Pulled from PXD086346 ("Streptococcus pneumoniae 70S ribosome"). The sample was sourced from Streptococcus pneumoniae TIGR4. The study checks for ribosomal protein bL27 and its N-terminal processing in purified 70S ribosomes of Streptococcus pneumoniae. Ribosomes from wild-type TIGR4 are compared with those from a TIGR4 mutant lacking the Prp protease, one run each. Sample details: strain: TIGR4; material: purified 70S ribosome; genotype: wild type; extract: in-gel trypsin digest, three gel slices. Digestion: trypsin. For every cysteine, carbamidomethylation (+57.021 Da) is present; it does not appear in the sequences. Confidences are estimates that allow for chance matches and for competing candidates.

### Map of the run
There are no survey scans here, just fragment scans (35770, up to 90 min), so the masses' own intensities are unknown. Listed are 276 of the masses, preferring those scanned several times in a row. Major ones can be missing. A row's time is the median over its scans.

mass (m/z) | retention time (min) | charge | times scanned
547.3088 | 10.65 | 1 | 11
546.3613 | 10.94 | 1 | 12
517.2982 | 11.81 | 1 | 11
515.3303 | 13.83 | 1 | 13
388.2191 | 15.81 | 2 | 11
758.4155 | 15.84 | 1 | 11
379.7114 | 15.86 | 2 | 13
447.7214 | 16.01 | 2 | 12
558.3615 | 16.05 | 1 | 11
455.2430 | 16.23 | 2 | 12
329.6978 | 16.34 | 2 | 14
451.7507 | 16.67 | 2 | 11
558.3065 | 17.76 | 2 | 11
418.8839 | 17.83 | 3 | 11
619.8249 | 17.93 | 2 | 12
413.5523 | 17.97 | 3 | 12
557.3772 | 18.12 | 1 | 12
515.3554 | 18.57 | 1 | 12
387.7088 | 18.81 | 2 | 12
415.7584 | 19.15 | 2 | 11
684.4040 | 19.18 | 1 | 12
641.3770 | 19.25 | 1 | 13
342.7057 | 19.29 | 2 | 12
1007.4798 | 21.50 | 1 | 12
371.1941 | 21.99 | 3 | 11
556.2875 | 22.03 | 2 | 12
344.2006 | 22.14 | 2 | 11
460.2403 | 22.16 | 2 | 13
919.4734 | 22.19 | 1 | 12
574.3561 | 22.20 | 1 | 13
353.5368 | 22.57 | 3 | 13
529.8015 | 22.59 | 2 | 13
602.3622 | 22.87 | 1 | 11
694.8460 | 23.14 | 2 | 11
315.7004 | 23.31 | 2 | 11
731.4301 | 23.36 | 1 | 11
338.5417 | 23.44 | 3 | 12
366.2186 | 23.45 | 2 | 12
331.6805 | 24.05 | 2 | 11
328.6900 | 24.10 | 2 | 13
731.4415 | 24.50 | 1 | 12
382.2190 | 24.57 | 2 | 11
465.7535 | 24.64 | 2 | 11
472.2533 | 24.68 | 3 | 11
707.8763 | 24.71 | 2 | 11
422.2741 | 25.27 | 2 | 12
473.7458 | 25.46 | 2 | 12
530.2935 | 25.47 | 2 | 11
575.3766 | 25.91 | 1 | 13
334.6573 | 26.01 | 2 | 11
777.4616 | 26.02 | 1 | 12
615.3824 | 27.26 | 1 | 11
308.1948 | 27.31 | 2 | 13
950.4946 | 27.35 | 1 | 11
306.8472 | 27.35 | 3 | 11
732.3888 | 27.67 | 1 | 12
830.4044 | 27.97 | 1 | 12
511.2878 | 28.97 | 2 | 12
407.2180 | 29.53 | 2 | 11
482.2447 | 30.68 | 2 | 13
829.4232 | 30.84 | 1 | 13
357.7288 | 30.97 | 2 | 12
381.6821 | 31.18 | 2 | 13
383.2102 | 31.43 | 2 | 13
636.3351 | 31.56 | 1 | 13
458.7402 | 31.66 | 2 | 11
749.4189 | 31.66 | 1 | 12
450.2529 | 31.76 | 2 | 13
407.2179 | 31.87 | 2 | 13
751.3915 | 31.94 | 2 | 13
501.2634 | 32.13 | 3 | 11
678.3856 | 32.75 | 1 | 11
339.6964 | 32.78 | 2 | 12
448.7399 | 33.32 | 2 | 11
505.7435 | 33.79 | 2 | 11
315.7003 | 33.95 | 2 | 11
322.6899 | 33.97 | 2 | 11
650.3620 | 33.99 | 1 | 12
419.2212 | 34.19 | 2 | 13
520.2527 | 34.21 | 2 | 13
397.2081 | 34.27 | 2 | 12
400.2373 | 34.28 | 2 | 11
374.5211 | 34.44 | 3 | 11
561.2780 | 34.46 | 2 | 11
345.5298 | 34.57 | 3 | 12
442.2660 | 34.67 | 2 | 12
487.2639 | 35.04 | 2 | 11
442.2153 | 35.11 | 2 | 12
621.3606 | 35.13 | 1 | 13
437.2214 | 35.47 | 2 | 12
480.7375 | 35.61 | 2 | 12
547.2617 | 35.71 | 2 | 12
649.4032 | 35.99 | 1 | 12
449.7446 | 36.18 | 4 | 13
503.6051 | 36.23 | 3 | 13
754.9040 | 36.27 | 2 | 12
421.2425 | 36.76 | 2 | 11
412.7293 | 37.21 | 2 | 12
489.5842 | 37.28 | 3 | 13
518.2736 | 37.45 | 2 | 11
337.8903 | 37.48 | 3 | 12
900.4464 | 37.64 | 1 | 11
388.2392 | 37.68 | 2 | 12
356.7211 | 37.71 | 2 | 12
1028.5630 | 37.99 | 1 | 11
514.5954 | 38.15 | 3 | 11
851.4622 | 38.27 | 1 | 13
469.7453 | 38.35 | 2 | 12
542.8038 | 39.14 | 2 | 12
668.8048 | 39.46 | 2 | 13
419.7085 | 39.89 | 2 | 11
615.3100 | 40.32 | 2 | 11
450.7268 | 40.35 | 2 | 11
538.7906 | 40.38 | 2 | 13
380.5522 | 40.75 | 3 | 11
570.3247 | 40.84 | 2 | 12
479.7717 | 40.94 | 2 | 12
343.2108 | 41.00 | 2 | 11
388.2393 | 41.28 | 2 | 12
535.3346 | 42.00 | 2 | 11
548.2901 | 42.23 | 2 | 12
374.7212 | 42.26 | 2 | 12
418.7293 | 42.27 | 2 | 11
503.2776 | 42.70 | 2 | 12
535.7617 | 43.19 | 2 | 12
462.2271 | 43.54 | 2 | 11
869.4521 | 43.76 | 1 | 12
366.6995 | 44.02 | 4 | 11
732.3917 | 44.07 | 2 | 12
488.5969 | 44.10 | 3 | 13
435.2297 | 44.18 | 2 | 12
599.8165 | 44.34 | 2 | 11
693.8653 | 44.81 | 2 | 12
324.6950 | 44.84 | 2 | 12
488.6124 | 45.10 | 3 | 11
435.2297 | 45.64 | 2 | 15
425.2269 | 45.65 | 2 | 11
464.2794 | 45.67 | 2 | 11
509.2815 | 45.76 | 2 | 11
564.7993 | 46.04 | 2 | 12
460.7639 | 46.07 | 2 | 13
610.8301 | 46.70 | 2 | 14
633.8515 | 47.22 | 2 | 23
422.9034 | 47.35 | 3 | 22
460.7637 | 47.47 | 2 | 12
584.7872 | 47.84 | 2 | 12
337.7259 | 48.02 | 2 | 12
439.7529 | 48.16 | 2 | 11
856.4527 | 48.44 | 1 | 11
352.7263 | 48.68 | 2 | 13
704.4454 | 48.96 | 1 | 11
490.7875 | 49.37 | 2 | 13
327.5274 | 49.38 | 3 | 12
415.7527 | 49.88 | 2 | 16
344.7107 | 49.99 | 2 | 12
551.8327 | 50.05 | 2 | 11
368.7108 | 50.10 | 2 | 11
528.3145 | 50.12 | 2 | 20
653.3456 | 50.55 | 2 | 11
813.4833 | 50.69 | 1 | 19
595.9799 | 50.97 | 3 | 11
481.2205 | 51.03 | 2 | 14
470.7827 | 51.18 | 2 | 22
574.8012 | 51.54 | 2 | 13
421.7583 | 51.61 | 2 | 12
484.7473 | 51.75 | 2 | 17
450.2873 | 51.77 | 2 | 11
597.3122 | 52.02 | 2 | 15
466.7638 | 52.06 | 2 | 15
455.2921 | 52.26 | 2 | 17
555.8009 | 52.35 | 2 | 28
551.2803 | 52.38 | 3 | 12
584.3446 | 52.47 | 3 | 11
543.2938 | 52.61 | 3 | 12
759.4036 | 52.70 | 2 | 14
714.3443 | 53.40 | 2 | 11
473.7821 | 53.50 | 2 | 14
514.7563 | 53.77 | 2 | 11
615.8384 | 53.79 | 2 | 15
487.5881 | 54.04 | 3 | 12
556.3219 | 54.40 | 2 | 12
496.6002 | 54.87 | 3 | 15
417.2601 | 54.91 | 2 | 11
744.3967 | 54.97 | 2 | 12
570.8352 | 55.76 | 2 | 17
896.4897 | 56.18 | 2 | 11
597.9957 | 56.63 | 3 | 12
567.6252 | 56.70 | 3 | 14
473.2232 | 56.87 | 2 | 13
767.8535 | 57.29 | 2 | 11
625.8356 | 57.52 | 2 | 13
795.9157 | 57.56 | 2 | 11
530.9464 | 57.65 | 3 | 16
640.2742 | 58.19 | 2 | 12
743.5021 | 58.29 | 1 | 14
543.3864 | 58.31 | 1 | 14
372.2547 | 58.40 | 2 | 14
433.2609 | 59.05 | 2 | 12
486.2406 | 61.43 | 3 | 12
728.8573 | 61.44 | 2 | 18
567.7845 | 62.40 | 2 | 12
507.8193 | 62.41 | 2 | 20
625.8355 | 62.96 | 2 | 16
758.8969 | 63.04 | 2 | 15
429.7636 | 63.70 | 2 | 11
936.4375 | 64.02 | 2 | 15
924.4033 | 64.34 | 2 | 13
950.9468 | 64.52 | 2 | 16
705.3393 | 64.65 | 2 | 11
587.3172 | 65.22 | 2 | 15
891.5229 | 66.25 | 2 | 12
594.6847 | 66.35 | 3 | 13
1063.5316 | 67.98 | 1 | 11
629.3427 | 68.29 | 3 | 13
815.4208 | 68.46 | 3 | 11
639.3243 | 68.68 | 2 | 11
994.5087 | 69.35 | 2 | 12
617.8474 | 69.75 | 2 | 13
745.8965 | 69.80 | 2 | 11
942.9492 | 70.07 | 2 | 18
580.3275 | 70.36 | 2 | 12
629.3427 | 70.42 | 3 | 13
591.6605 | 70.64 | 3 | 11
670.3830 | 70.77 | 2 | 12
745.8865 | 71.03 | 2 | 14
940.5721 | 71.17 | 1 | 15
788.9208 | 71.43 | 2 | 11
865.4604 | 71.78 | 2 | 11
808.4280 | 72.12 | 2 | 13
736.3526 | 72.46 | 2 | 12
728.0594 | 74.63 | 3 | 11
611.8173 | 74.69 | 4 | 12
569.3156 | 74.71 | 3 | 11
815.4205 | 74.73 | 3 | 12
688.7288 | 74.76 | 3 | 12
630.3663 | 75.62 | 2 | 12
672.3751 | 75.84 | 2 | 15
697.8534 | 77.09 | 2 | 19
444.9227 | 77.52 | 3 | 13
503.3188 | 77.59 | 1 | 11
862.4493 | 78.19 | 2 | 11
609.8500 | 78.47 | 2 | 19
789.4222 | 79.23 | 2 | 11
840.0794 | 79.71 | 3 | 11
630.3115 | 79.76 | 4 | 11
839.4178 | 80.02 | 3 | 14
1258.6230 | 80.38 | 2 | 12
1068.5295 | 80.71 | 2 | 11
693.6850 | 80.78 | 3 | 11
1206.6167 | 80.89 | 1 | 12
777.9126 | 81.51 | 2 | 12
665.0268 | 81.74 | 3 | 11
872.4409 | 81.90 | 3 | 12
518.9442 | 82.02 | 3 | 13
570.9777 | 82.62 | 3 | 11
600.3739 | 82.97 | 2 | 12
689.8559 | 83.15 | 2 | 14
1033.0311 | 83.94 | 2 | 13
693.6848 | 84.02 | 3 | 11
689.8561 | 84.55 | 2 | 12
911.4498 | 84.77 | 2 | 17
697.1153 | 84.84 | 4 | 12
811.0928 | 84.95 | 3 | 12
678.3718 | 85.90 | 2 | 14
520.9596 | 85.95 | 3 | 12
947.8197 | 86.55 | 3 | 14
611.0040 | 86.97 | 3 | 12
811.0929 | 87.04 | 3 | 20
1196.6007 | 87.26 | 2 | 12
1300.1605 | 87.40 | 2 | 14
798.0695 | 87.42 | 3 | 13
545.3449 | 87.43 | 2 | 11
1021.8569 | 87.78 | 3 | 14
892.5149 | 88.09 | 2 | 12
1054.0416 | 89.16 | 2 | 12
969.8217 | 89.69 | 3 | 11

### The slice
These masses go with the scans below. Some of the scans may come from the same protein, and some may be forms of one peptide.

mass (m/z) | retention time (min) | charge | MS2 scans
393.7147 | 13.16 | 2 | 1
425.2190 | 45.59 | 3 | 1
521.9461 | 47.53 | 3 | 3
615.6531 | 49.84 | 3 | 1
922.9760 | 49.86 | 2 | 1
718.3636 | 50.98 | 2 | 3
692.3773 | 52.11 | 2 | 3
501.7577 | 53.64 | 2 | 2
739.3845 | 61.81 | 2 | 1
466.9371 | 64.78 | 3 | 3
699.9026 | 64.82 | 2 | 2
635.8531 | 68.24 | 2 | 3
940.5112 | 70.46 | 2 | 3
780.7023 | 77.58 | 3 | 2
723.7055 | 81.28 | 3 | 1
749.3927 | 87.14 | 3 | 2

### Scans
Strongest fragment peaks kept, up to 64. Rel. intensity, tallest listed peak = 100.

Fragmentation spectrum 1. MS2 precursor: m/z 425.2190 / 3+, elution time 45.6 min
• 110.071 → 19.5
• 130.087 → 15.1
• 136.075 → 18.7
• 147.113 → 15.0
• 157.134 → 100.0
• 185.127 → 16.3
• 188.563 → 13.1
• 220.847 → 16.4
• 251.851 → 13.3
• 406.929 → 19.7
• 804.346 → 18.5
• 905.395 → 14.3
Top candidate: AIIATEDEHFK
Match probability: 0.90
Protein: Penicillin-binding protein 1B (pbp1B, A0A0H2URX1)
Peaks accounted for:
• 110.071 → 19.5 [imm H]
• 130.087 → 15.1 [y1-NH3]
• 136.075 → 18.7 [none]
• 147.113 → 15.0 [y1]
• 157.134 → 100.0 [a2]
• 185.127 → 16.3 [b2]
• 188.563 → 13.1 [none]
• 220.847 → 16.4 [none]
• 251.851 → 13.3 [none]
• 406.929 → 19.7 [none]
• 804.346 → 18.5 [y6]
• 905.395 → 14.3 [y7]

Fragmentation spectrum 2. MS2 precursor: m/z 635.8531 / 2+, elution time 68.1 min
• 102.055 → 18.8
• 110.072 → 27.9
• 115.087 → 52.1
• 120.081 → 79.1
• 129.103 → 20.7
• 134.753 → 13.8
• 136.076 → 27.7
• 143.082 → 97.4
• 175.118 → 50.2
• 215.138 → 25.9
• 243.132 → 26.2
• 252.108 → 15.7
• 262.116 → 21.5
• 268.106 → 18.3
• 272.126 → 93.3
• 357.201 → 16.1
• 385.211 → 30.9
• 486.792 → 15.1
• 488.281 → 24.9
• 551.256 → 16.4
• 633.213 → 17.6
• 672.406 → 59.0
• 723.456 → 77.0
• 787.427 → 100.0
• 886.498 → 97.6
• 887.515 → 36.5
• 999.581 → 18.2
Top candidate: AAEIVDALALER
Match probability: 0.99
Protein: Penicillin-binding protein 1B (pbp1B, A0A0H2URX1)
Peaks accounted for:
• 102.055 → 18.8 [imm E]
• 110.072 → 27.9 [none]
• 115.087 → 52.1 [a2]
• 120.081 → 79.1 [none]
• 129.103 → 20.7 [none]
• 134.753 → 13.8 [none]
• 136.076 → 27.7 [none]
• 143.082 → 97.4 [b2]
• 175.118 → 50.2 [y1]
• 215.138 → 25.9 [internal EI-CO]
• 243.132 → 26.2 [internal EI]
• 252.108 → 15.7 [none]
• 262.116 → 21.5 [none]
• 268.106 → 18.3 [none]
• 272.126 → 93.3 [b3]
• 357.201 → 16.1 [none]
• 385.211 → 30.9 [b4]
• 486.792 → 15.1 [none]
• 488.281 → 24.9 [y4]
• 551.256 → 16.4 [none]
• 633.213 → 17.6 [none]
• 672.406 → 59.0 [y6]
• 723.456 → 77.0 [none]
• 787.427 → 100.0 [y7]
• 886.498 → 97.6 [y8]
• 887.515 → 36.5 [none]
• 999.581 → 18.2 [y9]

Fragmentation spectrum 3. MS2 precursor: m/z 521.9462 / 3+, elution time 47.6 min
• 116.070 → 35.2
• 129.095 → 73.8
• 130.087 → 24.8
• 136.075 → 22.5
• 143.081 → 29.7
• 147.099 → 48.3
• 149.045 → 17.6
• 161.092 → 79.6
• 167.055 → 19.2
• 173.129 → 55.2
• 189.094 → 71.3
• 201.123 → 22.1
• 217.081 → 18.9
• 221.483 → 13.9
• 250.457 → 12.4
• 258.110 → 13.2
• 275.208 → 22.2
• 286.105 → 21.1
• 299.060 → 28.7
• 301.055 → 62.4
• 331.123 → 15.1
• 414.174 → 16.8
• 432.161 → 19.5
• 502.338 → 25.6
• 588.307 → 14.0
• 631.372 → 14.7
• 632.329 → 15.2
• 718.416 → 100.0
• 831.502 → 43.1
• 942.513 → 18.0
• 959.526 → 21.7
Top candidate: TSISSEQISENLKK
Match probability: 0.90
Protein: Penicillin-binding protein 1B (pbp1B, A0A0H2URX1)
Peaks accounted for:
• 116.070 → 35.2 [none]
• 129.095 → 73.8 [none]
• 130.087 → 24.8 [y1-NH3]
• 136.075 → 22.5 [none]
• 143.081 → 29.7 [none]
• 147.099 → 48.3 [none]
• 149.045 → 17.6 [none]
• 161.092 → 79.6 [a2]
• 167.055 → 19.2 [none]
• 173.129 → 55.2 [none]
• 189.094 → 71.3 [none]
• 201.123 → 22.1 [none]
• 217.081 → 18.9 [none]
• 221.483 → 13.9 [none]
• 250.457 → 12.4 [none]
• 258.110 → 13.2 [none]
• 275.208 → 22.2 [y2]
• 286.105 → 21.1 [none]
• 299.060 → 28.7 [none]
• 301.055 → 62.4 [none]
• 331.123 → 15.1 [none]
• 414.174 → 16.8 [none]
• 432.161 → 19.5 [none]
• 502.338 → 25.6 [y4]
• 588.307 → 14.0 [y10^2]
• 631.372 → 14.7 [y5]
• 632.329 → 15.2 [none]
• 718.416 → 100.0 [y6]
• 831.502 → 43.1 [y7]
• 942.513 → 18.0 [y8-NH3]
• 959.526 → 21.7 [none]

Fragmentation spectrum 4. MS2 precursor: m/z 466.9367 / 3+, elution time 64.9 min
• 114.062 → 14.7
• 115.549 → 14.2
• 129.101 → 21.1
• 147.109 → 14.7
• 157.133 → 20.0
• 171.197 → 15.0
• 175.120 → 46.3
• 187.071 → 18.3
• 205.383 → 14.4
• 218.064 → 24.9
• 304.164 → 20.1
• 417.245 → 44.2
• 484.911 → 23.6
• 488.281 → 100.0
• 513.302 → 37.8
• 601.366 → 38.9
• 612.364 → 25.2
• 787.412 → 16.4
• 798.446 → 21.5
Relative to scan 2, this peptide measures about 128.10 Da heavier. Recurring here: that scan's y1 and y4. Moved by the same mass: scan 2's b4 to 513.302 (b5 here).
Top candidate: KAAEIVDALALER
Match probability: 0.99
Protein: Penicillin-binding protein 1B (pbp1B, A0A0H2URX1)
Peaks accounted for:
• 114.062 → 14.7 [none]
• 115.549 → 14.2 [none]
• 129.101 → 21.1 [none]
• 147.109 → 14.7 [none]
• 157.133 → 20.0 [none]
• 171.197 → 15.0 [none]
• 175.120 → 46.3 [y1]
• 187.071 → 18.3 [internal DA]
• 205.383 → 14.4 [none]
• 218.064 → 24.9 [none]
• 304.164 → 20.1 [y2]
• 417.245 → 44.2 [y3]
• 484.911 → 23.6 [none]
• 488.281 → 100.0 [y4]
• 513.302 → 37.8 [b5]
• 601.366 → 38.9 [y5]
• 612.364 → 25.2 [b6]
• 787.412 → 16.4 [none]
• 798.446 → 21.5 [b8]

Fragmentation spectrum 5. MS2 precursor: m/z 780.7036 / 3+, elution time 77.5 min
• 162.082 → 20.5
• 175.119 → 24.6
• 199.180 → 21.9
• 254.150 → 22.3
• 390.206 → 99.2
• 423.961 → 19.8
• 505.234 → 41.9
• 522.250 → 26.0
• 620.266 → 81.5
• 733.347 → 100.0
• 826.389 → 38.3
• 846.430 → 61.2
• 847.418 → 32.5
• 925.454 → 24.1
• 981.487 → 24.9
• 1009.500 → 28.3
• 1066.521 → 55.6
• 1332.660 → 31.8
Top candidate: IHSAMQSAVADYGYLLDDGTGR
Match probability: 0.90
Protein: Penicillin-binding protein 1B (pbp1B, A0A0H2URX1)
Peaks accounted for:
• 162.082 → 20.5 [none]
• 175.119 → 24.6 [y1]
• 199.180 → 21.9 [none]
• 254.150 → 22.3 [none]
• 390.206 → 99.2 [y4]
• 423.961 → 19.8 [none]
• 505.234 → 41.9 [y5]
• 522.250 → 26.0 [b5-H2O]
• 620.266 → 81.5 [y6]
• 733.347 → 100.0 [y7]
• 826.389 → 38.3 [b8]
• 846.430 → 61.2 [y8]
• 847.418 → 32.5 [none]
• 925.454 → 24.1 [b9]
• 981.487 → 24.9 [none]
• 1009.500 → 28.3 [y9]
• 1066.521 → 55.6 [y10]
• 1332.660 → 31.8 [none]

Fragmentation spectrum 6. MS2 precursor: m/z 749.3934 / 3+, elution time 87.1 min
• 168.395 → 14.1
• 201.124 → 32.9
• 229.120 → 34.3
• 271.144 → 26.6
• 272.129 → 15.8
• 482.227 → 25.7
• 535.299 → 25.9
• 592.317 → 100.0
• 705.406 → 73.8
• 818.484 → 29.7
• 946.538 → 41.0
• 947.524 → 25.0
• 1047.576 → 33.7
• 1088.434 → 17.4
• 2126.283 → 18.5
Top candidate: VEVGNVLMDNQTGAILGFVGGR
Match probability: 0.90
Protein: Penicillin-binding protein 1B (pbp1B, A0A0H2URX1)
Peaks accounted for:
• 168.395 → 14.1 [none]
• 201.124 → 32.9 [a2]
• 229.120 → 34.3 [b2]
• 271.144 → 26.6 [none]
• 272.129 → 15.8 [none]
• 482.227 → 25.7 [b5-NH3]
• 535.299 → 25.9 [y5]
• 592.317 → 100.0 [y6]
• 705.406 → 73.8 [y7]
• 818.484 → 29.7 [y8]
• 946.538 → 41.0 [y10]
• 947.524 → 25.0 [none]
• 1047.576 → 33.7 [y11]
• 1088.434 → 17.4 [none]
• 2126.283 → 18.5 [none]

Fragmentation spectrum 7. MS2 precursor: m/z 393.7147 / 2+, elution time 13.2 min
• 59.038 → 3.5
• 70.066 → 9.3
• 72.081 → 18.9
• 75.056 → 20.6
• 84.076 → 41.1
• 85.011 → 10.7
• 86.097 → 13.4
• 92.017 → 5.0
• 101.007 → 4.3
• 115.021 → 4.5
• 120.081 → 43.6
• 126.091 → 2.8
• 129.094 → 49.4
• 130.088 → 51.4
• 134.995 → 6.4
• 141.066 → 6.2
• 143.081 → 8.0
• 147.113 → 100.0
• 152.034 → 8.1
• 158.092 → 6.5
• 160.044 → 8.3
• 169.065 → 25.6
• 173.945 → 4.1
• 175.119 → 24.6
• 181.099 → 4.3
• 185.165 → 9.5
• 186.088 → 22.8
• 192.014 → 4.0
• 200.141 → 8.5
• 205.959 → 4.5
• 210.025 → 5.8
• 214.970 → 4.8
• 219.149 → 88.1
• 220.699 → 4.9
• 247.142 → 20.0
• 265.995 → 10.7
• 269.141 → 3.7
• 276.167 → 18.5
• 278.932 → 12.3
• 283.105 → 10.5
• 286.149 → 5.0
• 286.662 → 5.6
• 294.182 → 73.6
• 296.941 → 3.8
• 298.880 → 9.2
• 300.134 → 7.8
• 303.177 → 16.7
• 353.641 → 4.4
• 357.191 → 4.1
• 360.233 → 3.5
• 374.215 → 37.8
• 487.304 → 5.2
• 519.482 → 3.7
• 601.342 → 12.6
Top candidate: GQNIAGAR
Match probability: 0.99
Protein: Penicillin-binding protein 1B (pbp1B, A0A0H2URX1)
Peaks accounted for:
• 59.038 → 3.5 [none]
• 70.066 → 9.3 [none]
• 72.081 → 18.9 [none]
• 75.056 → 20.6 [none]
• 84.076 → 41.1 [none]
• 85.011 → 10.7 [none]
• 86.097 → 13.4 [imm L/I]
• 92.017 → 5.0 [none]
• 101.007 → 4.3 [none]
• 115.021 → 4.5 [none]
• 120.081 → 43.6 [none]
• 126.091 → 2.8 [none]
• 129.094 → 49.4 [none]
• 130.088 → 51.4 [none]
• 134.995 → 6.4 [none]
• 141.066 → 6.2 [none]
• 143.081 → 8.0 [none]
• 147.113 → 100.0 [none]
• 152.034 → 8.1 [none]
• 158.092 → 6.5 [a2]
• 160.044 → 8.3 [none]
• 169.065 → 25.6 [none]
• 173.945 → 4.1 [none]
• 175.119 → 24.6 [y1]
• 181.099 → 4.3 [none]
• 185.165 → 9.5 [none]
• 186.088 → 22.8 [b2]
• 192.014 → 4.0 [none]
• 200.141 → 8.5 [none]
• 205.959 → 4.5 [none]
• 210.025 → 5.8 [none]
• 214.970 → 4.8 [none]
• 219.149 → 88.1 [none]
• 220.699 → 4.9 [none]
• 247.142 → 20.0 [none]
• 265.995 → 10.7 [none]
• 269.141 → 3.7 [none]
• 276.167 → 18.5 [none]
• 278.932 → 12.3 [none]
• 283.105 → 10.5 [b3-NH3]
• 286.149 → 5.0 [y3-NH3]
• 286.662 → 5.6 [none]
• 294.182 → 73.6 [none]
• 296.941 → 3.8 [none]
• 298.880 → 9.2 [none]
• 300.134 → 7.8 [b3]
• 303.177 → 16.7 [y3]
• 353.641 → 4.4 [none]
• 357.191 → 4.1 [y4-NH3]
• 360.233 → 3.5 [none]
• 374.215 → 37.8 [y4]
• 487.304 → 5.2 [y5]
• 519.482 → 3.7 [none]
• 601.342 → 12.6 [y6]

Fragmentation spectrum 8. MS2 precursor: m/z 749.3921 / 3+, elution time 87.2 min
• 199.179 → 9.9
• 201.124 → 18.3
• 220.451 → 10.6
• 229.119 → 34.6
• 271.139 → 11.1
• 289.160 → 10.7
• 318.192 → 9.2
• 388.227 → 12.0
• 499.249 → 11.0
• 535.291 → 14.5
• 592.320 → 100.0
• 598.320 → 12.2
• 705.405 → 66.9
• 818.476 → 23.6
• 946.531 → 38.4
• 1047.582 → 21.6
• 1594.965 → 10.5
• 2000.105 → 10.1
The same precursor as scan 6 and at about the same time. Shared peaks include that scan's b2, y5, y6, y7, y8, y10 and y11.
Top candidate: VEVGNVLMDNQTGAILGFVGGR
Match probability: 0.99
Protein: Penicillin-binding protein 1B (pbp1B, A0A0H2URX1)
Peaks accounted for:
• 199.179 → 9.9 [none]
• 201.124 → 18.3 [a2]
• 220.451 → 10.6 [none]
• 229.119 → 34.6 [b2]
• 271.139 → 11.1 [internal VGN]
• 289.160 → 10.7 [y3]
• 318.192 → 9.2 [none]
• 388.227 → 12.0 [y4]
• 499.249 → 11.0 [b5]
• 535.291 → 14.5 [y5]
• 592.320 → 100.0 [y6]
• 598.320 → 12.2 [b6]
• 705.405 → 66.9 [y7]
• 818.476 → 23.6 [y8]
• 946.531 → 38.4 [y10]
• 1047.582 → 21.6 [y11]
• 1594.965 → 10.5 [none]
• 2000.105 → 10.1 [none]

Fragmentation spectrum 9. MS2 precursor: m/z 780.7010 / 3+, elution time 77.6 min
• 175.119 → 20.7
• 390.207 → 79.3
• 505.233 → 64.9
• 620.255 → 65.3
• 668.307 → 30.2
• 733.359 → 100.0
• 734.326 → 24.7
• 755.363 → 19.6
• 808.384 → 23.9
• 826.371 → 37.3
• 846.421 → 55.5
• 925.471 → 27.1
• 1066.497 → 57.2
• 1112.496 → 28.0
The same precursor as scan 5 and at about the same time. Shared peaks include scan 5's b9, y1, y4, y5, y6, y7, y8 and y10.
Top candidate: IHSAMQSAVADYGYLLDDGTGR
Match probability: 0.99
Protein: Penicillin-binding protein 1B (pbp1B, A0A0H2URX1)
Peaks accounted for:
• 175.119 → 20.7 [y1]
• 390.207 → 79.3 [y4]
• 505.233 → 64.9 [y5]
• 620.255 → 65.3 [y6]
• 668.307 → 30.2 [b6]
• 733.359 → 100.0 [y7]
• 734.326 → 24.7 [none]
• 755.363 → 19.6 [b7]
• 808.384 → 23.9 [b8-H2O]
• 826.371 → 37.3 [b8]
• 846.421 → 55.5 [y8]
• 925.471 → 27.1 [b9]
• 1066.497 → 57.2 [y10]
• 1112.496 → 28.0 [none]

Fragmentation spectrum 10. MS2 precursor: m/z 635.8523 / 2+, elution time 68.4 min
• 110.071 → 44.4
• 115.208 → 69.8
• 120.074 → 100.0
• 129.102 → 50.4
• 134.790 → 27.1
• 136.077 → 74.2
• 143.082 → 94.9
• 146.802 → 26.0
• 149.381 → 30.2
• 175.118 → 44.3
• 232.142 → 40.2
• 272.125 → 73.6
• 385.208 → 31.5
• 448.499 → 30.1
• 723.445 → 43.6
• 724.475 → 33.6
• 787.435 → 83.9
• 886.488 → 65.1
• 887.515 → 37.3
The same precursor as scan 2 and at about the same time. Recurring here: scan 2's b2, b3, b4, y1, y7 and y8.
Top candidate: AAEIVDALALER
Match probability: 0.90
Protein: Penicillin-binding protein 1B (pbp1B, A0A0H2URX1)
Peaks accounted for:
• 110.071 → 44.4 [none]
• 115.208 → 69.8 [none]
• 120.074 → 100.0 [none]
• 129.102 → 50.4 [none]
• 134.790 → 27.1 [none]
• 136.077 → 74.2 [none]
• 143.082 → 94.9 [b2]
• 146.802 → 26.0 [none]
• 149.381 → 30.2 [none]
• 175.118 → 44.3 [y1]
• 232.142 → 40.2 [none]
• 272.125 → 73.6 [b3]
• 385.208 → 31.5 [b4]
• 448.499 → 30.1 [none]
• 723.445 → 43.6 [none]
• 724.475 → 33.6 [none]
• 787.435 → 83.9 [y7]
• 886.488 → 65.1 [y8]
• 887.515 → 37.3 [none]

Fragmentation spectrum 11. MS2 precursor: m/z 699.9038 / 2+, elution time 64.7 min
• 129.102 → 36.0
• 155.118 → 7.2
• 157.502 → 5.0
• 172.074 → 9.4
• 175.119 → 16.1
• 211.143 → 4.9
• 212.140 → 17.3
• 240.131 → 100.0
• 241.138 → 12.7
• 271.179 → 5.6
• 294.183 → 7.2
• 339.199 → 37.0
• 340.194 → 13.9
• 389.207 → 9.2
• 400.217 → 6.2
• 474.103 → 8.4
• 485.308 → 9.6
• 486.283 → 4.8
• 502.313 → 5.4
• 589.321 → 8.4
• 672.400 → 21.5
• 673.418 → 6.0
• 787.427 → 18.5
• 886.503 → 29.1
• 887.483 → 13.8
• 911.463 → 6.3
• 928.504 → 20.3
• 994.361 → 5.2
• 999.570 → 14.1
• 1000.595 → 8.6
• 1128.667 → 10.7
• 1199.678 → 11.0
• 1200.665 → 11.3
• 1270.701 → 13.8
Compared with scan 2, the neutral mass is about 128.10 Da heavier. Recurring here: scan 2's y1, y6, y7, y8 and y9. Shifted by that mass: that scan's b2 to 271.179 (b3 here), b3 to 400.217 (b4 here).
Top candidate: KAAEIVDALALER
Match probability: 0.99
Protein: Penicillin-binding protein 1B (pbp1B, A0A0H2URX1)
Peaks accounted for:
• 129.102 → 36.0 [none]
• 155.118 → 7.2 [none]
• 157.502 → 5.0 [none]
• 172.074 → 9.4 [none]
• 175.119 → 16.1 [y1]
• 211.143 → 4.9 [none]
• 212.140 → 17.3 [none]
• 240.131 → 100.0 [none]
• 241.138 → 12.7 [none]
• 271.179 → 5.6 [b3]
• 294.183 → 7.2 [none]
• 339.199 → 37.0 [none]
• 340.194 → 13.9 [none]
• 389.207 → 9.2 [none]
• 400.217 → 6.2 [b4]
• 474.103 → 8.4 [none]
• 485.308 → 9.6 [none]
• 486.283 → 4.8 [none]
• 502.313 → 5.4 [none]
• 589.321 → 8.4 [none]
• 672.400 → 21.5 [y6]
• 673.418 → 6.0 [none]
• 787.427 → 18.5 [y7]
• 886.503 → 29.1 [y8]
• 887.483 → 13.8 [none]
• 911.463 → 6.3 [none]
• 928.504 → 20.3 [none]
• 994.361 → 5.2 [none]
• 999.570 → 14.1 [y9]
• 1000.595 → 8.6 [none]
• 1128.667 → 10.7 [none]
• 1199.678 → 11.0 [y11]
• 1200.665 → 11.3 [none]
• 1270.701 → 13.8 [y12]

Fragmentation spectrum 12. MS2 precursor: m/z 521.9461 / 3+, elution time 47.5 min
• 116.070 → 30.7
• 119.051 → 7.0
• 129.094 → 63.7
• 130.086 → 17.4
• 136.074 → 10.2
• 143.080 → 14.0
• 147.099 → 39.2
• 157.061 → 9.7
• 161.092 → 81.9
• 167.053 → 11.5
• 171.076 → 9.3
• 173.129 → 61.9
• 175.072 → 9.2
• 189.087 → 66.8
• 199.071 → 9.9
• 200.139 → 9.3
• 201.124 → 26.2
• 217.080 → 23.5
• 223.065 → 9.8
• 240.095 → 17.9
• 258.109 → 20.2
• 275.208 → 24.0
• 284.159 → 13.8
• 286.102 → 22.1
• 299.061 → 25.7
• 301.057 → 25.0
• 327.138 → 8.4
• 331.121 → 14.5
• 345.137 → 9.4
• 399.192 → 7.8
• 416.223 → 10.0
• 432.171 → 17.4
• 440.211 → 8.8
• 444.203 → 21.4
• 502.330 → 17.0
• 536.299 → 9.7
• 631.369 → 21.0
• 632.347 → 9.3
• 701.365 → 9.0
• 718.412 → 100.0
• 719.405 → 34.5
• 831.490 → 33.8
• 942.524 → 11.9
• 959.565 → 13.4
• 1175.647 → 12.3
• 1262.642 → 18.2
Same precursor as scan 3 and at about the same time. Shared peaks include scan 3's y2, y4, y5, y6 and y7.
Top candidate: TSISSEQISENLKK
Match probability: 0.99
Protein: Penicillin-binding protein 1B (pbp1B, A0A0H2URX1)
Peaks accounted for:
• 116.070 → 30.7 [none]
• 119.051 → 7.0 [none]
• 129.094 → 63.7 [none]
• 130.086 → 17.4 [y1-NH3]
• 136.074 → 10.2 [none]
• 143.080 → 14.0 [none]
• 147.099 → 39.2 [none]
• 157.061 → 9.7 [internal SS-H2O]
• 161.092 → 81.9 [a2]
• 167.053 → 11.5 [none]
• 171.076 → 9.3 [b2-H2O]
• 173.129 → 61.9 [internal SI-CO]
• 175.072 → 9.2 [internal SS]
• 189.087 → 66.8 [b2]
• 199.071 → 9.9 [internal SE-H2O]
• 200.139 → 9.3 [none]
• 201.124 → 26.2 [internal SI]
• 217.080 → 23.5 [internal SE]
• 223.065 → 9.8 [none]
• 240.095 → 17.9 [internal EQ-H2O]
• 258.109 → 20.2 [internal EQ]
• 275.208 → 24.0 [y2]
• 284.159 → 13.8 [b3-H2O]
• 286.102 → 22.1 [none]
• 299.061 → 25.7 [none]
• 301.057 → 25.0 [none]
• 327.138 → 8.4 [none]
• 331.121 → 14.5 [none]
• 345.137 → 9.4 [internal SEQ]
• 399.192 → 7.8 [none]
• 416.223 → 10.0 [none]
• 432.171 → 17.4 [internal SSEQ]
• 440.211 → 8.8 [none]
• 444.203 → 21.4 [none]
• 502.330 → 17.0 [y4]
• 536.299 → 9.7 [none]
• 631.369 → 21.0 [y5]
• 632.347 → 9.3 [none]
• 701.365 → 9.0 [none]
• 718.412 → 100.0 [y6]
• 719.405 → 34.5 [none]
• 831.490 → 33.8 [y7]
• 942.524 → 11.9 [y8-NH3]
• 959.565 → 13.4 [y8]
• 1175.647 → 12.3 [y10]
• 1262.642 → 18.2 [y11]

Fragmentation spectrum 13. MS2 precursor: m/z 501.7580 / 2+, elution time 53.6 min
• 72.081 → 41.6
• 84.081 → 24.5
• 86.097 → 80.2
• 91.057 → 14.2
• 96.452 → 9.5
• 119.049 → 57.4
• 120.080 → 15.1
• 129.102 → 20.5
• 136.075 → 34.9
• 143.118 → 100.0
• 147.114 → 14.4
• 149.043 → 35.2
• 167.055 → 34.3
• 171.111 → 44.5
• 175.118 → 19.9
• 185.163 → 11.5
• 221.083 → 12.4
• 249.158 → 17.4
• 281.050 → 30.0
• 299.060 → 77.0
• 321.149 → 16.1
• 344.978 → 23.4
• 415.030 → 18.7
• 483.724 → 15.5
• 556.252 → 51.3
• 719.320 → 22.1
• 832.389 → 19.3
Top candidate: AVLYSMYR
Match probability: 0.95
Protein: Penicillin-binding protein 1B (pbp1B, A0A0H2URX1)
Peaks accounted for:
• 72.081 → 41.6 [imm V]
• 84.081 → 24.5 [none]
• 86.097 → 80.2 [imm L/I]
• 91.057 → 14.2 [none]
• 96.452 → 9.5 [none]
• 119.049 → 57.4 [none]
• 120.080 → 15.1 [none]
• 129.102 → 20.5 [none]
• 136.075 → 34.9 [imm Y]
• 143.118 → 100.0 [a2]
• 147.114 → 14.4 [none]
• 149.043 → 35.2 [none]
• 167.055 → 34.3 [none]
• 171.111 → 44.5 [b2]
• 175.118 → 19.9 [y1]
• 185.163 → 11.5 [none]
• 221.083 → 12.4 [none]
• 249.158 → 17.4 [none]
• 281.050 → 30.0 [none]
• 299.060 → 77.0 [none]
• 321.149 → 16.1 [y2-NH3]
• 344.978 → 23.4 [none]
• 415.030 → 18.7 [none]
• 483.724 → 15.5 [none]
• 556.252 → 51.3 [y4]
• 719.320 → 22.1 [y5]
• 832.389 → 19.3 [y6]

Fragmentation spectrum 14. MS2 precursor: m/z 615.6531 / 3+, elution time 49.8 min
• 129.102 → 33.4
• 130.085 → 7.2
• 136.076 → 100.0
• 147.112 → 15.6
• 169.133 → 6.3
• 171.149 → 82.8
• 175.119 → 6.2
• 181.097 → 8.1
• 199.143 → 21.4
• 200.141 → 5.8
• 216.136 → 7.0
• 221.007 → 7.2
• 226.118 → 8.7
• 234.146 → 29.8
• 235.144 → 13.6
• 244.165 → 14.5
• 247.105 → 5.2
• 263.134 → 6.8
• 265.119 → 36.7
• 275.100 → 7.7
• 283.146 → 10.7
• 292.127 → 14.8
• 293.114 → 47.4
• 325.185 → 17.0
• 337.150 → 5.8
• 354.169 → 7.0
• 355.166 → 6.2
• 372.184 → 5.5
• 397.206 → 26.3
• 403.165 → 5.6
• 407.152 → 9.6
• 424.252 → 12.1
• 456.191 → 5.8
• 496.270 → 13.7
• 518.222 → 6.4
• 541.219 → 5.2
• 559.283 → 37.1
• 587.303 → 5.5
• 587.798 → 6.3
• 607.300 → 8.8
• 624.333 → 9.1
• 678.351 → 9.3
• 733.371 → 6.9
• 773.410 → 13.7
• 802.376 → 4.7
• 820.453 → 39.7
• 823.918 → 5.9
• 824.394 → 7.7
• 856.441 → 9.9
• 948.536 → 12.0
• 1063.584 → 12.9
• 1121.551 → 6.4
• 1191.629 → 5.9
Top candidate: VVYEYQDKPVQVYSK
Match probability: 0.99
Protein: Penicillin-binding protein 1B (pbp1B, A0A0H2URX1)
Peaks accounted for:
• 129.102 → 33.4 [y1-H2O]
• 130.085 → 7.2 [y1-NH3]
• 136.076 → 100.0 [imm Y]
• 147.112 → 15.6 [y1]
• 169.133 → 6.3 [none]
• 171.149 → 82.8 [a2]
• 175.119 → 6.2 [none]
• 181.097 → 8.1 [none]
• 199.143 → 21.4 [b2]
• 200.141 → 5.8 [none]
• 216.136 → 7.0 [y2-H2O]
• 221.007 → 7.2 [none]
• 226.118 → 8.7 [none]
• 234.146 → 29.8 [y2]
• 235.144 → 13.6 [none]
• 244.165 → 14.5 [none]
• 247.105 → 5.2 [none]
• 263.134 → 6.8 [none]
• 265.119 → 36.7 [internal YE-CO]
• 275.100 → 7.7 [internal YE-H2O]
• 283.146 → 10.7 [none]
• 292.127 → 14.8 [internal YQ]
• 293.114 → 47.4 [internal YE]
• 325.185 → 17.0 [internal PVQ]
• 337.150 → 5.8 [none]
• 354.169 → 7.0 [none]
• 355.166 → 6.2 [none]
• 372.184 → 5.5 [internal QDK]
• 397.206 → 26.3 [y3]
• 403.165 → 5.6 [none]
• 407.152 → 9.6 [internal YQD]
• 424.252 → 12.1 [internal PVQV]
• 456.191 → 5.8 [none]
• 496.270 → 13.7 [y4]
• 518.222 → 6.4 [none]
• 541.219 → 5.2 [none]
• 559.283 → 37.1 [none]
• 587.303 → 5.5 [none]
• 587.798 → 6.3 [y10-NH3^2]
• 607.300 → 8.8 [y5-NH3]
• 624.333 → 9.1 [y5]
• 678.351 → 9.3 [none]
• 733.371 → 6.9 [y12-H2O^2]
• 773.410 → 13.7 [none]
• 802.376 → 4.7 [none]
• 820.453 → 39.7 [y7]
• 823.918 → 5.9 [none]
• 824.394 → 7.7 [none]
• 856.441 → 9.9 [none]
• 948.536 → 12.0 [y8]
• 1063.584 → 12.9 [y9]
• 1121.551 → 6.4 [none]
• 1191.629 → 5.9 [y10]

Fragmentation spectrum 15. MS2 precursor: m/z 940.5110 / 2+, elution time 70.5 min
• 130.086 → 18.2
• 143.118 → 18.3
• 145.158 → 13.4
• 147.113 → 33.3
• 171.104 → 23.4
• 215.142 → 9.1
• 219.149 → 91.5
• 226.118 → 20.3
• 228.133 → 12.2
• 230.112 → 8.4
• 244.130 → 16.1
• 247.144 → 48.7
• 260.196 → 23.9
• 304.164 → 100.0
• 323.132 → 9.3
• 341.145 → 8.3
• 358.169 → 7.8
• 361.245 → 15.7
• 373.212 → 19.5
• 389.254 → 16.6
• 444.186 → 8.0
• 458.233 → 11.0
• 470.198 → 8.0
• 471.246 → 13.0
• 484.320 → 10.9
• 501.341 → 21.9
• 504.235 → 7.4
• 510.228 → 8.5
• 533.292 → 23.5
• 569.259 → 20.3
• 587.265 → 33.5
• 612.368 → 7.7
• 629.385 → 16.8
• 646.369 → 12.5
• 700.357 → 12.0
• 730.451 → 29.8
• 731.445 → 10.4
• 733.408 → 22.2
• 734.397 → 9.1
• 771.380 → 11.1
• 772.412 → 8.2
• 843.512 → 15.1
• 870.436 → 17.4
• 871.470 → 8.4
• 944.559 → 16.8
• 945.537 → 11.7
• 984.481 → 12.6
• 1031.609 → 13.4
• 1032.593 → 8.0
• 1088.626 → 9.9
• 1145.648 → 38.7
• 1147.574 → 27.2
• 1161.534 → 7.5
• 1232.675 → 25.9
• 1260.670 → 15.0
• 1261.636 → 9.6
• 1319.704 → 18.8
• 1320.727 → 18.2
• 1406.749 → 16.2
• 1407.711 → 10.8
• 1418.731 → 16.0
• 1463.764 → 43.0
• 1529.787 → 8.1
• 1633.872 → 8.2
Top candidate: FVGLGSSSGGSTLTQQLIK
Match probability: 0.99
Protein: Penicillin-binding protein 1B (pbp1B, A0A0H2URX1)
Peaks accounted for:
• 130.086 → 18.2 [y1-NH3]
• 143.118 → 18.3 [none]
• 145.158 → 13.4 [none]
• 147.113 → 33.3 [y1]
• 171.104 → 23.4 [none]
• 215.142 → 9.1 [none]
• 219.149 → 91.5 [a2]
• 226.118 → 20.3 [none]
• 228.133 → 12.2 [internal GLG]
• 230.112 → 8.4 [internal TQ]
• 244.130 → 16.1 [none]
• 247.144 → 48.7 [b2]
• 260.196 → 23.9 [y2]
• 304.164 → 100.0 [b3]
• 323.132 → 9.3 [none]
• 341.145 → 8.3 [none]
• 358.169 → 7.8 [internal TQQ]
• 361.245 → 15.7 [none]
• 373.212 → 19.5 [none]
• 389.254 → 16.6 [none]
• 444.186 → 8.0 [none]
• 458.233 → 11.0 [none]
• 470.198 → 8.0 [none]
• 471.246 → 13.0 [none]
• 484.320 → 10.9 [y4-NH3]
• 501.341 → 21.9 [y4]
• 504.235 → 7.4 [none]
• 510.228 → 8.5 [none]
• 533.292 → 23.5 [none]
• 569.259 → 20.3 [none]
• 587.265 → 33.5 [none]
• 612.368 → 7.7 [y5-NH3]
• 629.385 → 16.8 [none]
• 646.369 → 12.5 [none]
• 700.357 → 12.0 [none]
• 730.451 → 29.8 [y6]
• 731.445 → 10.4 [none]
• 733.408 → 22.2 [none]
• 734.397 → 9.1 [none]
• 771.380 → 11.1 [none]
• 772.412 → 8.2 [none]
• 843.512 → 15.1 [none]
• 870.436 → 17.4 [none]
• 871.470 → 8.4 [none]
• 944.559 → 16.8 [y8]
• 945.537 → 11.7 [none]
• 984.481 → 12.6 [none]
• 1031.609 → 13.4 [y9]
• 1032.593 → 8.0 [none]
• 1088.626 → 9.9 [y10]
• 1145.648 → 38.7 [y11]
• 1147.574 → 27.2 [none]
• 1161.534 → 7.5 [none]
• 1232.675 → 25.9 [y12]
• 1260.670 → 15.0 [none]
• 1261.636 → 9.6 [none]
• 1319.704 → 18.8 [y13]
• 1320.727 → 18.2 [none]
• 1406.749 → 16.2 [y14]
• 1407.711 → 10.8 [none]
• 1418.731 → 16.0 [none]
• 1463.764 → 43.0 [y15]
• 1529.787 → 8.1 [none]
• 1633.872 → 8.2 [y17]
Probable co-eluting peptide: VDDKEIASSTDLQSALYNHSIGDTIK, 3+, precursor 940.80. Ions: y3 at 361.245; y5 at 533.292; b5 at 587.265; y7 at 733.408; y10 at 1147.574; y13 at 1418.731

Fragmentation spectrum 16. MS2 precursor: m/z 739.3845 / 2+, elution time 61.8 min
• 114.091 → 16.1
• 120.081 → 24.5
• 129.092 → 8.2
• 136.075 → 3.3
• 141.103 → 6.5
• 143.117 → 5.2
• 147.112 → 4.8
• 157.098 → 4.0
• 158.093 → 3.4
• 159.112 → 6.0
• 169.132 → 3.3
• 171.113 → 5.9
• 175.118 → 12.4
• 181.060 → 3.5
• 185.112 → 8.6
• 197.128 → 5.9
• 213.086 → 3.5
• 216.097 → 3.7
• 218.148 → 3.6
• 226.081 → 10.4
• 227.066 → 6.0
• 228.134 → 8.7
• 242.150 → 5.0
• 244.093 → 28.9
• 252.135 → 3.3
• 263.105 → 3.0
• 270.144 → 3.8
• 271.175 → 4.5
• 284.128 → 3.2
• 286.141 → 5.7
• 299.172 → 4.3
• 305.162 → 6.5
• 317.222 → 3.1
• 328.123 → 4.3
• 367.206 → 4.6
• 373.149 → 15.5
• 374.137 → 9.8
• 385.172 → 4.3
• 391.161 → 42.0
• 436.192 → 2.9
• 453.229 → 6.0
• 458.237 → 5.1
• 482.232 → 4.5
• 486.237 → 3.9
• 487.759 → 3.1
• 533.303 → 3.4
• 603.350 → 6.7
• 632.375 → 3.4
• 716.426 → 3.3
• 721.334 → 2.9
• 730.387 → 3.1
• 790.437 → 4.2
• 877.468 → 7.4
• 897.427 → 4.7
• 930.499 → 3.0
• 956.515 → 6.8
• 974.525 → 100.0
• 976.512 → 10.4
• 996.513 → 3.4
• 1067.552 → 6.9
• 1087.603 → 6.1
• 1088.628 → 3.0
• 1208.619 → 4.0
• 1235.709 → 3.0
Top candidate: QDFLPSGTVTGISR
Match probability: 0.99
Protein: Penicillin-binding protein 1B (pbp1B, A0A0H2URX1)
Peaks accounted for:
• 114.091 → 16.1 [none]
• 120.081 → 24.5 [imm F]
• 129.092 → 8.2 [none]
• 136.075 → 3.3 [none]
• 141.103 → 6.5 [none]
• 143.117 → 5.2 [internal GI-CO]
• 147.112 → 4.8 [none]
• 157.098 → 4.0 [none]
• 158.093 → 3.4 [y1-NH3]
• 159.112 → 6.0 [none]
• 169.132 → 3.3 [none]
• 171.113 → 5.9 [internal GI]
• 175.118 → 12.4 [y1]
• 181.060 → 3.5 [none]
• 185.112 → 8.6 [none]
• 197.128 → 5.9 [none]
• 213.086 → 3.5 [none]
• 216.097 → 3.7 [a2]
• 218.148 → 3.6 [none]
• 226.081 → 10.4 [b2-H2O]
• 227.066 → 6.0 [b2-NH3]
• 228.134 → 8.7 [none]
• 242.150 → 5.0 [none]
• 244.093 → 28.9 [b2]
• 252.135 → 3.3 [none]
• 263.105 → 3.0 [none]
• 270.144 → 3.8 [none]
• 271.175 → 4.5 [none]
• 284.128 → 3.2 [none]
• 286.141 → 5.7 [none]
• 299.172 → 4.3 [none]
• 305.162 → 6.5 [none]
• 317.222 → 3.1 [none]
• 328.123 → 4.3 [none]
• 367.206 → 4.6 [none]
• 373.149 → 15.5 [b3-H2O]
• 374.137 → 9.8 [b3-NH3]
• 385.172 → 4.3 [none]
• 391.161 → 42.0 [b3]
• 436.192 → 2.9 [none]
• 453.229 → 6.0 [none]
• 458.237 → 5.1 [none]
• 482.232 → 4.5 [none]
• 486.237 → 3.9 [b4-H2O]
• 487.759 → 3.1 [y10^2]
• 533.303 → 3.4 [y5]
• 603.350 → 6.7 [none]
• 632.375 → 3.4 [y6]
• 716.426 → 3.3 [none]
• 721.334 → 2.9 [none]
• 730.387 → 3.1 [p-H2O^2]
• 790.437 → 4.2 [y8]
• 877.468 → 7.4 [y9]
• 897.427 → 4.7 [none]
• 930.499 → 3.0 [none]
• 956.515 → 6.8 [y10-H2O]
• 974.525 → 100.0 [y10]
• 976.512 → 10.4 [none]
• 996.513 → 3.4 [none]
• 1067.552 → 6.9 [none]
• 1087.603 → 6.1 [y11]
• 1088.628 → 3.0 [none]
• 1208.619 → 4.0 [none]
• 1235.709 → 3.0 [none]

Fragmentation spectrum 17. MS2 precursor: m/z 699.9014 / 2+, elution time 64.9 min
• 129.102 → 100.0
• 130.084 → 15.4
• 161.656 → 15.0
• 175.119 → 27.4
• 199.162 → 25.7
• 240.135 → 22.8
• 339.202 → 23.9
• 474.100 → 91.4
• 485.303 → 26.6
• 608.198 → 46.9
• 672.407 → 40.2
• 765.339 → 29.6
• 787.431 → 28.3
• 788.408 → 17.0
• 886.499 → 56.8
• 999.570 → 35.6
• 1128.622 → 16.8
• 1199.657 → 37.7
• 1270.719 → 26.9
Same precursor as scan 11 and at about the same time. Shared peaks include scan 11's y1, y6, y7, y8, y9, y11 and y12.
Top candidate: KAAEIVDALALER
Match probability: 0.99
Protein: Penicillin-binding protein 1B (pbp1B, A0A0H2URX1)
Peaks accounted for:
• 129.102 → 100.0 [none]
• 130.084 → 15.4 [none]
• 161.656 → 15.0 [none]
• 175.119 → 27.4 [y1]
• 199.162 → 25.7 [none]
• 240.135 → 22.8 [none]
• 339.202 → 23.9 [none]
• 474.100 → 91.4 [none]
• 485.303 → 26.6 [none]
• 608.198 → 46.9 [none]
• 672.407 → 40.2 [y6]
• 765.339 → 29.6 [none]
• 787.431 → 28.3 [y7]
• 788.408 → 17.0 [none]
• 886.499 → 56.8 [y8]
• 999.570 → 35.6 [y9]
• 1128.622 → 16.8 [y10]
• 1199.657 → 37.7 [y11]
• 1270.719 → 26.9 [y12]

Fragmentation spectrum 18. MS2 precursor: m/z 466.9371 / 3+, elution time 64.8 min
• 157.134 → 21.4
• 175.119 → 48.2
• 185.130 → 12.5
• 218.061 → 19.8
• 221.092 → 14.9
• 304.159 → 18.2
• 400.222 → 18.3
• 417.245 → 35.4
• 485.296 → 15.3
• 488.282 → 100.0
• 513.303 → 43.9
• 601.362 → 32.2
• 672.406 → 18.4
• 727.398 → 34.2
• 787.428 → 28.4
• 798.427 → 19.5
The same precursor as scan 4 and at about the same time. Shared peaks include scan 4's b5, y1, y2, y3, y4 and y5.
Top candidate: KAAEIVDALALER
Match probability: 0.99
Protein: Penicillin-binding protein 1B (pbp1B, A0A0H2URX1)
Peaks accounted for:
• 157.134 → 21.4 [internal AL-CO]
• 175.119 → 48.2 [y1]
• 185.130 → 12.5 [internal AL]
• 218.061 → 19.8 [none]
• 221.092 → 14.9 [none]
• 304.159 → 18.2 [y2]
• 400.222 → 18.3 [b4]
• 417.245 → 35.4 [y3]
• 485.296 → 15.3 [none]
• 488.282 → 100.0 [y4]
• 513.303 → 43.9 [b5]
• 601.362 → 32.2 [y5]
• 672.406 → 18.4 [y6]
• 727.398 → 34.2 [b7]
• 787.428 → 28.4 [y7]
• 798.427 → 19.5 [b8]

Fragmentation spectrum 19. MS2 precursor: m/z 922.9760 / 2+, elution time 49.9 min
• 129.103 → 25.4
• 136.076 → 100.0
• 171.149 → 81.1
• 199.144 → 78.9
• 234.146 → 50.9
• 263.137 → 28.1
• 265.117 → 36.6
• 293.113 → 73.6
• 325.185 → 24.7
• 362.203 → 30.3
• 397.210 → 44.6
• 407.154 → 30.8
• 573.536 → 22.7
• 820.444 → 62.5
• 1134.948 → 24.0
Same neutral mass as scan 14, in a different charge state and at about the same time. Shared peaks include scan 14's b2, y2, y3 and y7.
Top candidate: VVYEYQDKPVQVYSK
Match probability: 0.90
Protein: Penicillin-binding protein 1B (pbp1B, A0A0H2URX1)
Peaks accounted for:
• 129.103 → 25.4 [y1-H2O]
• 136.076 → 100.0 [imm Y]
• 171.149 → 81.1 [a2]
• 199.144 → 78.9 [b2]
• 234.146 → 50.9 [y2]
• 263.137 → 28.1 [internal VY]
• 265.117 → 36.6 [internal YE-CO]
• 293.113 → 73.6 [internal YE]
• 325.185 → 24.7 [internal PVQ]
• 362.203 → 30.3 [b3]
• 397.210 → 44.6 [y3]
• 407.154 → 30.8 [internal YQD]
• 573.536 → 22.7 [none]
• 820.444 → 62.5 [y7]
• 1134.948 → 24.0 [none]

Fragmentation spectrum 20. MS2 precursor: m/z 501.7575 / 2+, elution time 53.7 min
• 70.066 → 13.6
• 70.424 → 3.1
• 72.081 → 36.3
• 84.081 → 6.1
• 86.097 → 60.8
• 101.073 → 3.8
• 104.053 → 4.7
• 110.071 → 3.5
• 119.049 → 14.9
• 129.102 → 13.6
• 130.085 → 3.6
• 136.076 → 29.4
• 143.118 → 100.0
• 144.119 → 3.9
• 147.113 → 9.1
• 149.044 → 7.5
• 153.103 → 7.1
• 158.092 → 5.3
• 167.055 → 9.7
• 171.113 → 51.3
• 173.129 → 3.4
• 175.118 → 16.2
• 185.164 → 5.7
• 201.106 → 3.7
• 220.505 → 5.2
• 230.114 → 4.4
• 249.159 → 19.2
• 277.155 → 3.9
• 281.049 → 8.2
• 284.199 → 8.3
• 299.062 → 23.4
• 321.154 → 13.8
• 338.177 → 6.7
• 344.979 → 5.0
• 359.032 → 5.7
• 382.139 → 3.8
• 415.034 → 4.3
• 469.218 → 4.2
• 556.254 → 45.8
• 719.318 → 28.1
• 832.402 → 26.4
Same precursor as scan 13 and at about the same time. Shared peaks include scan 13's b2, y1, y4, y5 and y6.
Top candidate: AVLYSMYR
Match probability: 0.99
Protein: Penicillin-binding protein 1B (pbp1B, A0A0H2URX1)
Peaks accounted for:
• 70.066 → 13.6 [none]
• 70.424 → 3.1 [none]
• 72.081 → 36.3 [imm V]
• 84.081 → 6.1 [none]
• 86.097 → 60.8 [imm L/I]
• 101.073 → 3.8 [none]
• 104.053 → 4.7 [imm M]
• 110.071 → 3.5 [none]
• 119.049 → 14.9 [none]
• 129.102 → 13.6 [none]
• 130.085 → 3.6 [none]
• 136.076 → 29.4 [imm Y]
• 143.118 → 100.0 [a2]
• 144.119 → 3.9 [none]
• 147.113 → 9.1 [none]
• 149.044 → 7.5 [none]
• 153.103 → 7.1 [b2-H2O]
• 158.092 → 5.3 [y1-NH3]
• 167.055 → 9.7 [none]
• 171.113 → 51.3 [b2]
• 173.129 → 3.4 [none]
• 175.118 → 16.2 [y1]
• 185.164 → 5.7 [none]
• 201.106 → 3.7 [none]
• 220.505 → 5.2 [none]
• 230.114 → 4.4 [none]
• 249.159 → 19.2 [internal LY-CO]
• 277.155 → 3.9 [internal LY]
• 281.049 → 8.2 [none]
• 284.199 → 8.3 [b3]
• 299.062 → 23.4 [none]
• 321.154 → 13.8 [y2-NH3]
• 338.177 → 6.7 [y2]
• 344.979 → 5.0 [none]
• 359.032 → 5.7 [none]
• 382.139 → 3.8 [internal YSM]
• 415.034 → 4.3 [none]
• 469.218 → 4.2 [y3]
• 556.254 → 45.8 [y4]
• 719.318 → 28.1 [y5]
• 832.402 → 26.4 [y6]

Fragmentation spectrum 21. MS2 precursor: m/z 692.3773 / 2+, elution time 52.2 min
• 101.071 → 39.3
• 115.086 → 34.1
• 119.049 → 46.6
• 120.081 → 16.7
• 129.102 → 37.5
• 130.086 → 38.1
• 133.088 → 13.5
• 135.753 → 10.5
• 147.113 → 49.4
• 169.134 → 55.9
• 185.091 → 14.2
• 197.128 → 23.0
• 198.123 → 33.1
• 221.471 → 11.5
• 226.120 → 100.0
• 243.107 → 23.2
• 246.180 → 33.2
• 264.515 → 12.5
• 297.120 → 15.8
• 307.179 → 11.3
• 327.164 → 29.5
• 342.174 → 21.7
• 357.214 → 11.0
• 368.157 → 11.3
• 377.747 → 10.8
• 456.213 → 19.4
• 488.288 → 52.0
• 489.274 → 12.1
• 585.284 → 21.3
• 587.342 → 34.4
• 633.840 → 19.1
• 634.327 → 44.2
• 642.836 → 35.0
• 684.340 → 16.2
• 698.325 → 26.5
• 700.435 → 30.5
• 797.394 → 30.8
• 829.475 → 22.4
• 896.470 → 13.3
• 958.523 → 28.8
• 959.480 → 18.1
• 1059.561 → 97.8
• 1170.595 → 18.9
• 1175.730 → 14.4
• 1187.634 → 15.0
Top candidate: VPQTEELVNQVK
Match probability: 0.99
Protein: Penicillin-binding protein 1B (pbp1B, A0A0H2URX1)
Peaks accounted for:
• 101.071 → 39.3 [imm Q]
• 115.086 → 34.1 [none]
• 119.049 → 46.6 [none]
• 120.081 → 16.7 [none]
• 129.102 → 37.5 [y1-H2O]
• 130.086 → 38.1 [y1-NH3]
• 133.088 → 13.5 [none]
• 135.753 → 10.5 [none]
• 147.113 → 49.4 [y1]
• 169.134 → 55.9 [a2]
• 185.091 → 14.2 [none]
• 197.128 → 23.0 [b2]
• 198.123 → 33.1 [internal PQ-CO]
• 221.471 → 11.5 [none]
• 226.120 → 100.0 [internal PQ]
• 243.107 → 23.2 [internal NQ]
• 246.180 → 33.2 [y2]
• 264.515 → 12.5 [none]
• 297.120 → 15.8 [none]
• 307.179 → 11.3 [b3-H2O]
• 327.164 → 29.5 [internal PQT]
• 342.174 → 21.7 [internal VNQ]
• 357.214 → 11.0 [y3-NH3]
• 368.157 → 11.3 [none]
• 377.747 → 10.8 [none]
• 456.213 → 19.4 [none]
• 488.288 → 52.0 [y4]
• 489.274 → 12.1 [none]
• 585.284 → 21.3 [none]
• 587.342 → 34.4 [y5]
• 633.840 → 19.1 [y11-H2O^2]
• 634.327 → 44.2 [y11-NH3^2]
• 642.836 → 35.0 [y11^2]
• 684.340 → 16.2 [none]
• 698.325 → 26.5 [none]
• 700.435 → 30.5 [y6]
• 797.394 → 30.8 [b7]
• 829.475 → 22.4 [y7]
• 896.470 → 13.3 [b8]
• 958.523 → 28.8 [y8]
• 959.480 → 18.1 [none]
• 1059.561 → 97.8 [y9]
• 1170.595 → 18.9 [y10-NH3]
• 1175.730 → 14.4 [none]
• 1187.634 → 15.0 [y10]

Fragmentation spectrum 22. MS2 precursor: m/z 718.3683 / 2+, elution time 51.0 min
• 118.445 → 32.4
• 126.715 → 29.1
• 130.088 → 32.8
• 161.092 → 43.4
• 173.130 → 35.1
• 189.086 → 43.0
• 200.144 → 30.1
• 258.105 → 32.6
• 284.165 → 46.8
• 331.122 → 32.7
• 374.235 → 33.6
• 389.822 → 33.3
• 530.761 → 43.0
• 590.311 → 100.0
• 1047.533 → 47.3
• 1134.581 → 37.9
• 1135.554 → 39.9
Relative to scan 12, the neutral mass is about 128.09 Da lighter. Recurring here: that scan's b2. Moved by the same mass: that scan's y4 to 374.235 (y3 here), y6 to 590.311 (y5 here), y10 to 1047.533 (y9 here).
Top candidate: TSISSEQISENLK
Match probability: 0.90
Protein: Penicillin-binding protein 1B (pbp1B, A0A0H2URX1)
Peaks accounted for:
• 118.445 → 32.4 [none]
• 126.715 → 29.1 [none]
• 130.088 → 32.8 [y1-NH3]
• 161.092 → 43.4 [a2]
• 173.130 → 35.1 [none]
• 189.086 → 43.0 [b2]
• 200.144 → 30.1 [none]
• 258.105 → 32.6 [internal EQ]
• 284.165 → 46.8 [b3-H2O]
• 331.122 → 32.7 [internal SEN]
• 374.235 → 33.6 [y3]
• 389.822 → 33.3 [none]
• 530.761 → 43.0 [none]
• 590.311 → 100.0 [y5]
• 1047.533 → 47.3 [y9]
• 1134.581 → 37.9 [y10]
• 1135.554 → 39.9 [none]

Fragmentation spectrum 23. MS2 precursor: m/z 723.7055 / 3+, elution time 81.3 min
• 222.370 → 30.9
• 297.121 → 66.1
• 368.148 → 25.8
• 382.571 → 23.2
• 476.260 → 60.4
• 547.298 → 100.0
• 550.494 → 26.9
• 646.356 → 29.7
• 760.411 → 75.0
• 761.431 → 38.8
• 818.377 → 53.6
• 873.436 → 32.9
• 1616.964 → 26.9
Top candidate: AM[+15.9949]NKDEILTTYLNVAPFGR
Match probability: 0.90
Protein: Penicillin-binding protein 1B (pbp1B, A0A0H2URX1)
Peaks accounted for:
• 222.370 → 30.9 [none]
• 297.121 → 66.1 [none]
• 368.148 → 25.8 [none]
• 382.571 → 23.2 [none]
• 476.260 → 60.4 [y4]
• 547.298 → 100.0 [y5]
• 550.494 → 26.9 [none]
• 646.356 → 29.7 [y6]
• 760.411 → 75.0 [y7]
• 761.431 → 38.8 [none]
• 818.377 → 53.6 [b7]
• 873.436 → 32.9 [none]
• 1616.964 → 26.9 [none]

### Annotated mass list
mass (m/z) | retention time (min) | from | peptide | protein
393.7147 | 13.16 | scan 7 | GQNIAGAR | pbp1B
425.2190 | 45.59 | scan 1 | AIIATEDEHFK | pbp1B
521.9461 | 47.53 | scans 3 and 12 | TSISSEQISENLKK | pbp1B
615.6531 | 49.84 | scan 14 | VVYEYQDKPVQVYSK | pbp1B
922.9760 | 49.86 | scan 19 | VVYEYQDKPVQVYSK | pbp1B
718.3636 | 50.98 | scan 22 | TSISSEQISENLK | pbp1B
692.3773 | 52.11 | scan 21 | VPQTEELVNQVK | pbp1B
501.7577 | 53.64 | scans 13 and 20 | AVLYSMYR | pbp1B
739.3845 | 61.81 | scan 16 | QDFLPSGTVTGISR | pbp1B
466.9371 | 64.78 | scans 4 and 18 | KAAEIVDALALER | pbp1B
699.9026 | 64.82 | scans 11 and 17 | KAAEIVDALALER | pbp1B
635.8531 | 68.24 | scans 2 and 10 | AAEIVDALALER | pbp1B
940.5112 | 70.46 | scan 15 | FVGLGSSSGGSTLTQQLIK | pbp1B
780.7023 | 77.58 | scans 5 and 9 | IHSAMQSAVADYGYLLDDGTGR | pbp1B
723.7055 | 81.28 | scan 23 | AM[+15.9949]NKDEILTTYLNVAPFGR | pbp1B
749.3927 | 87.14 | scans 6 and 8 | VEVGNVLMDNQTGAILGFVGGR | pbp1B

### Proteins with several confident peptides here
- Scans 1, 2, 3, 4, 5, 6, 7, 8, 9, 10, 11, 12, 13, 14, 15, 16, 17, 18, 19, 20, 21, 22 and 23: 14 peptides of Penicillin-binding protein 1B (pbp1B, A0A0H2URX1). These scans cover residues 89-100, 126-150, 168-186, 199-230, 234-241, 297-304, 323-336, 398-441 and 596-610 of its 821 residues.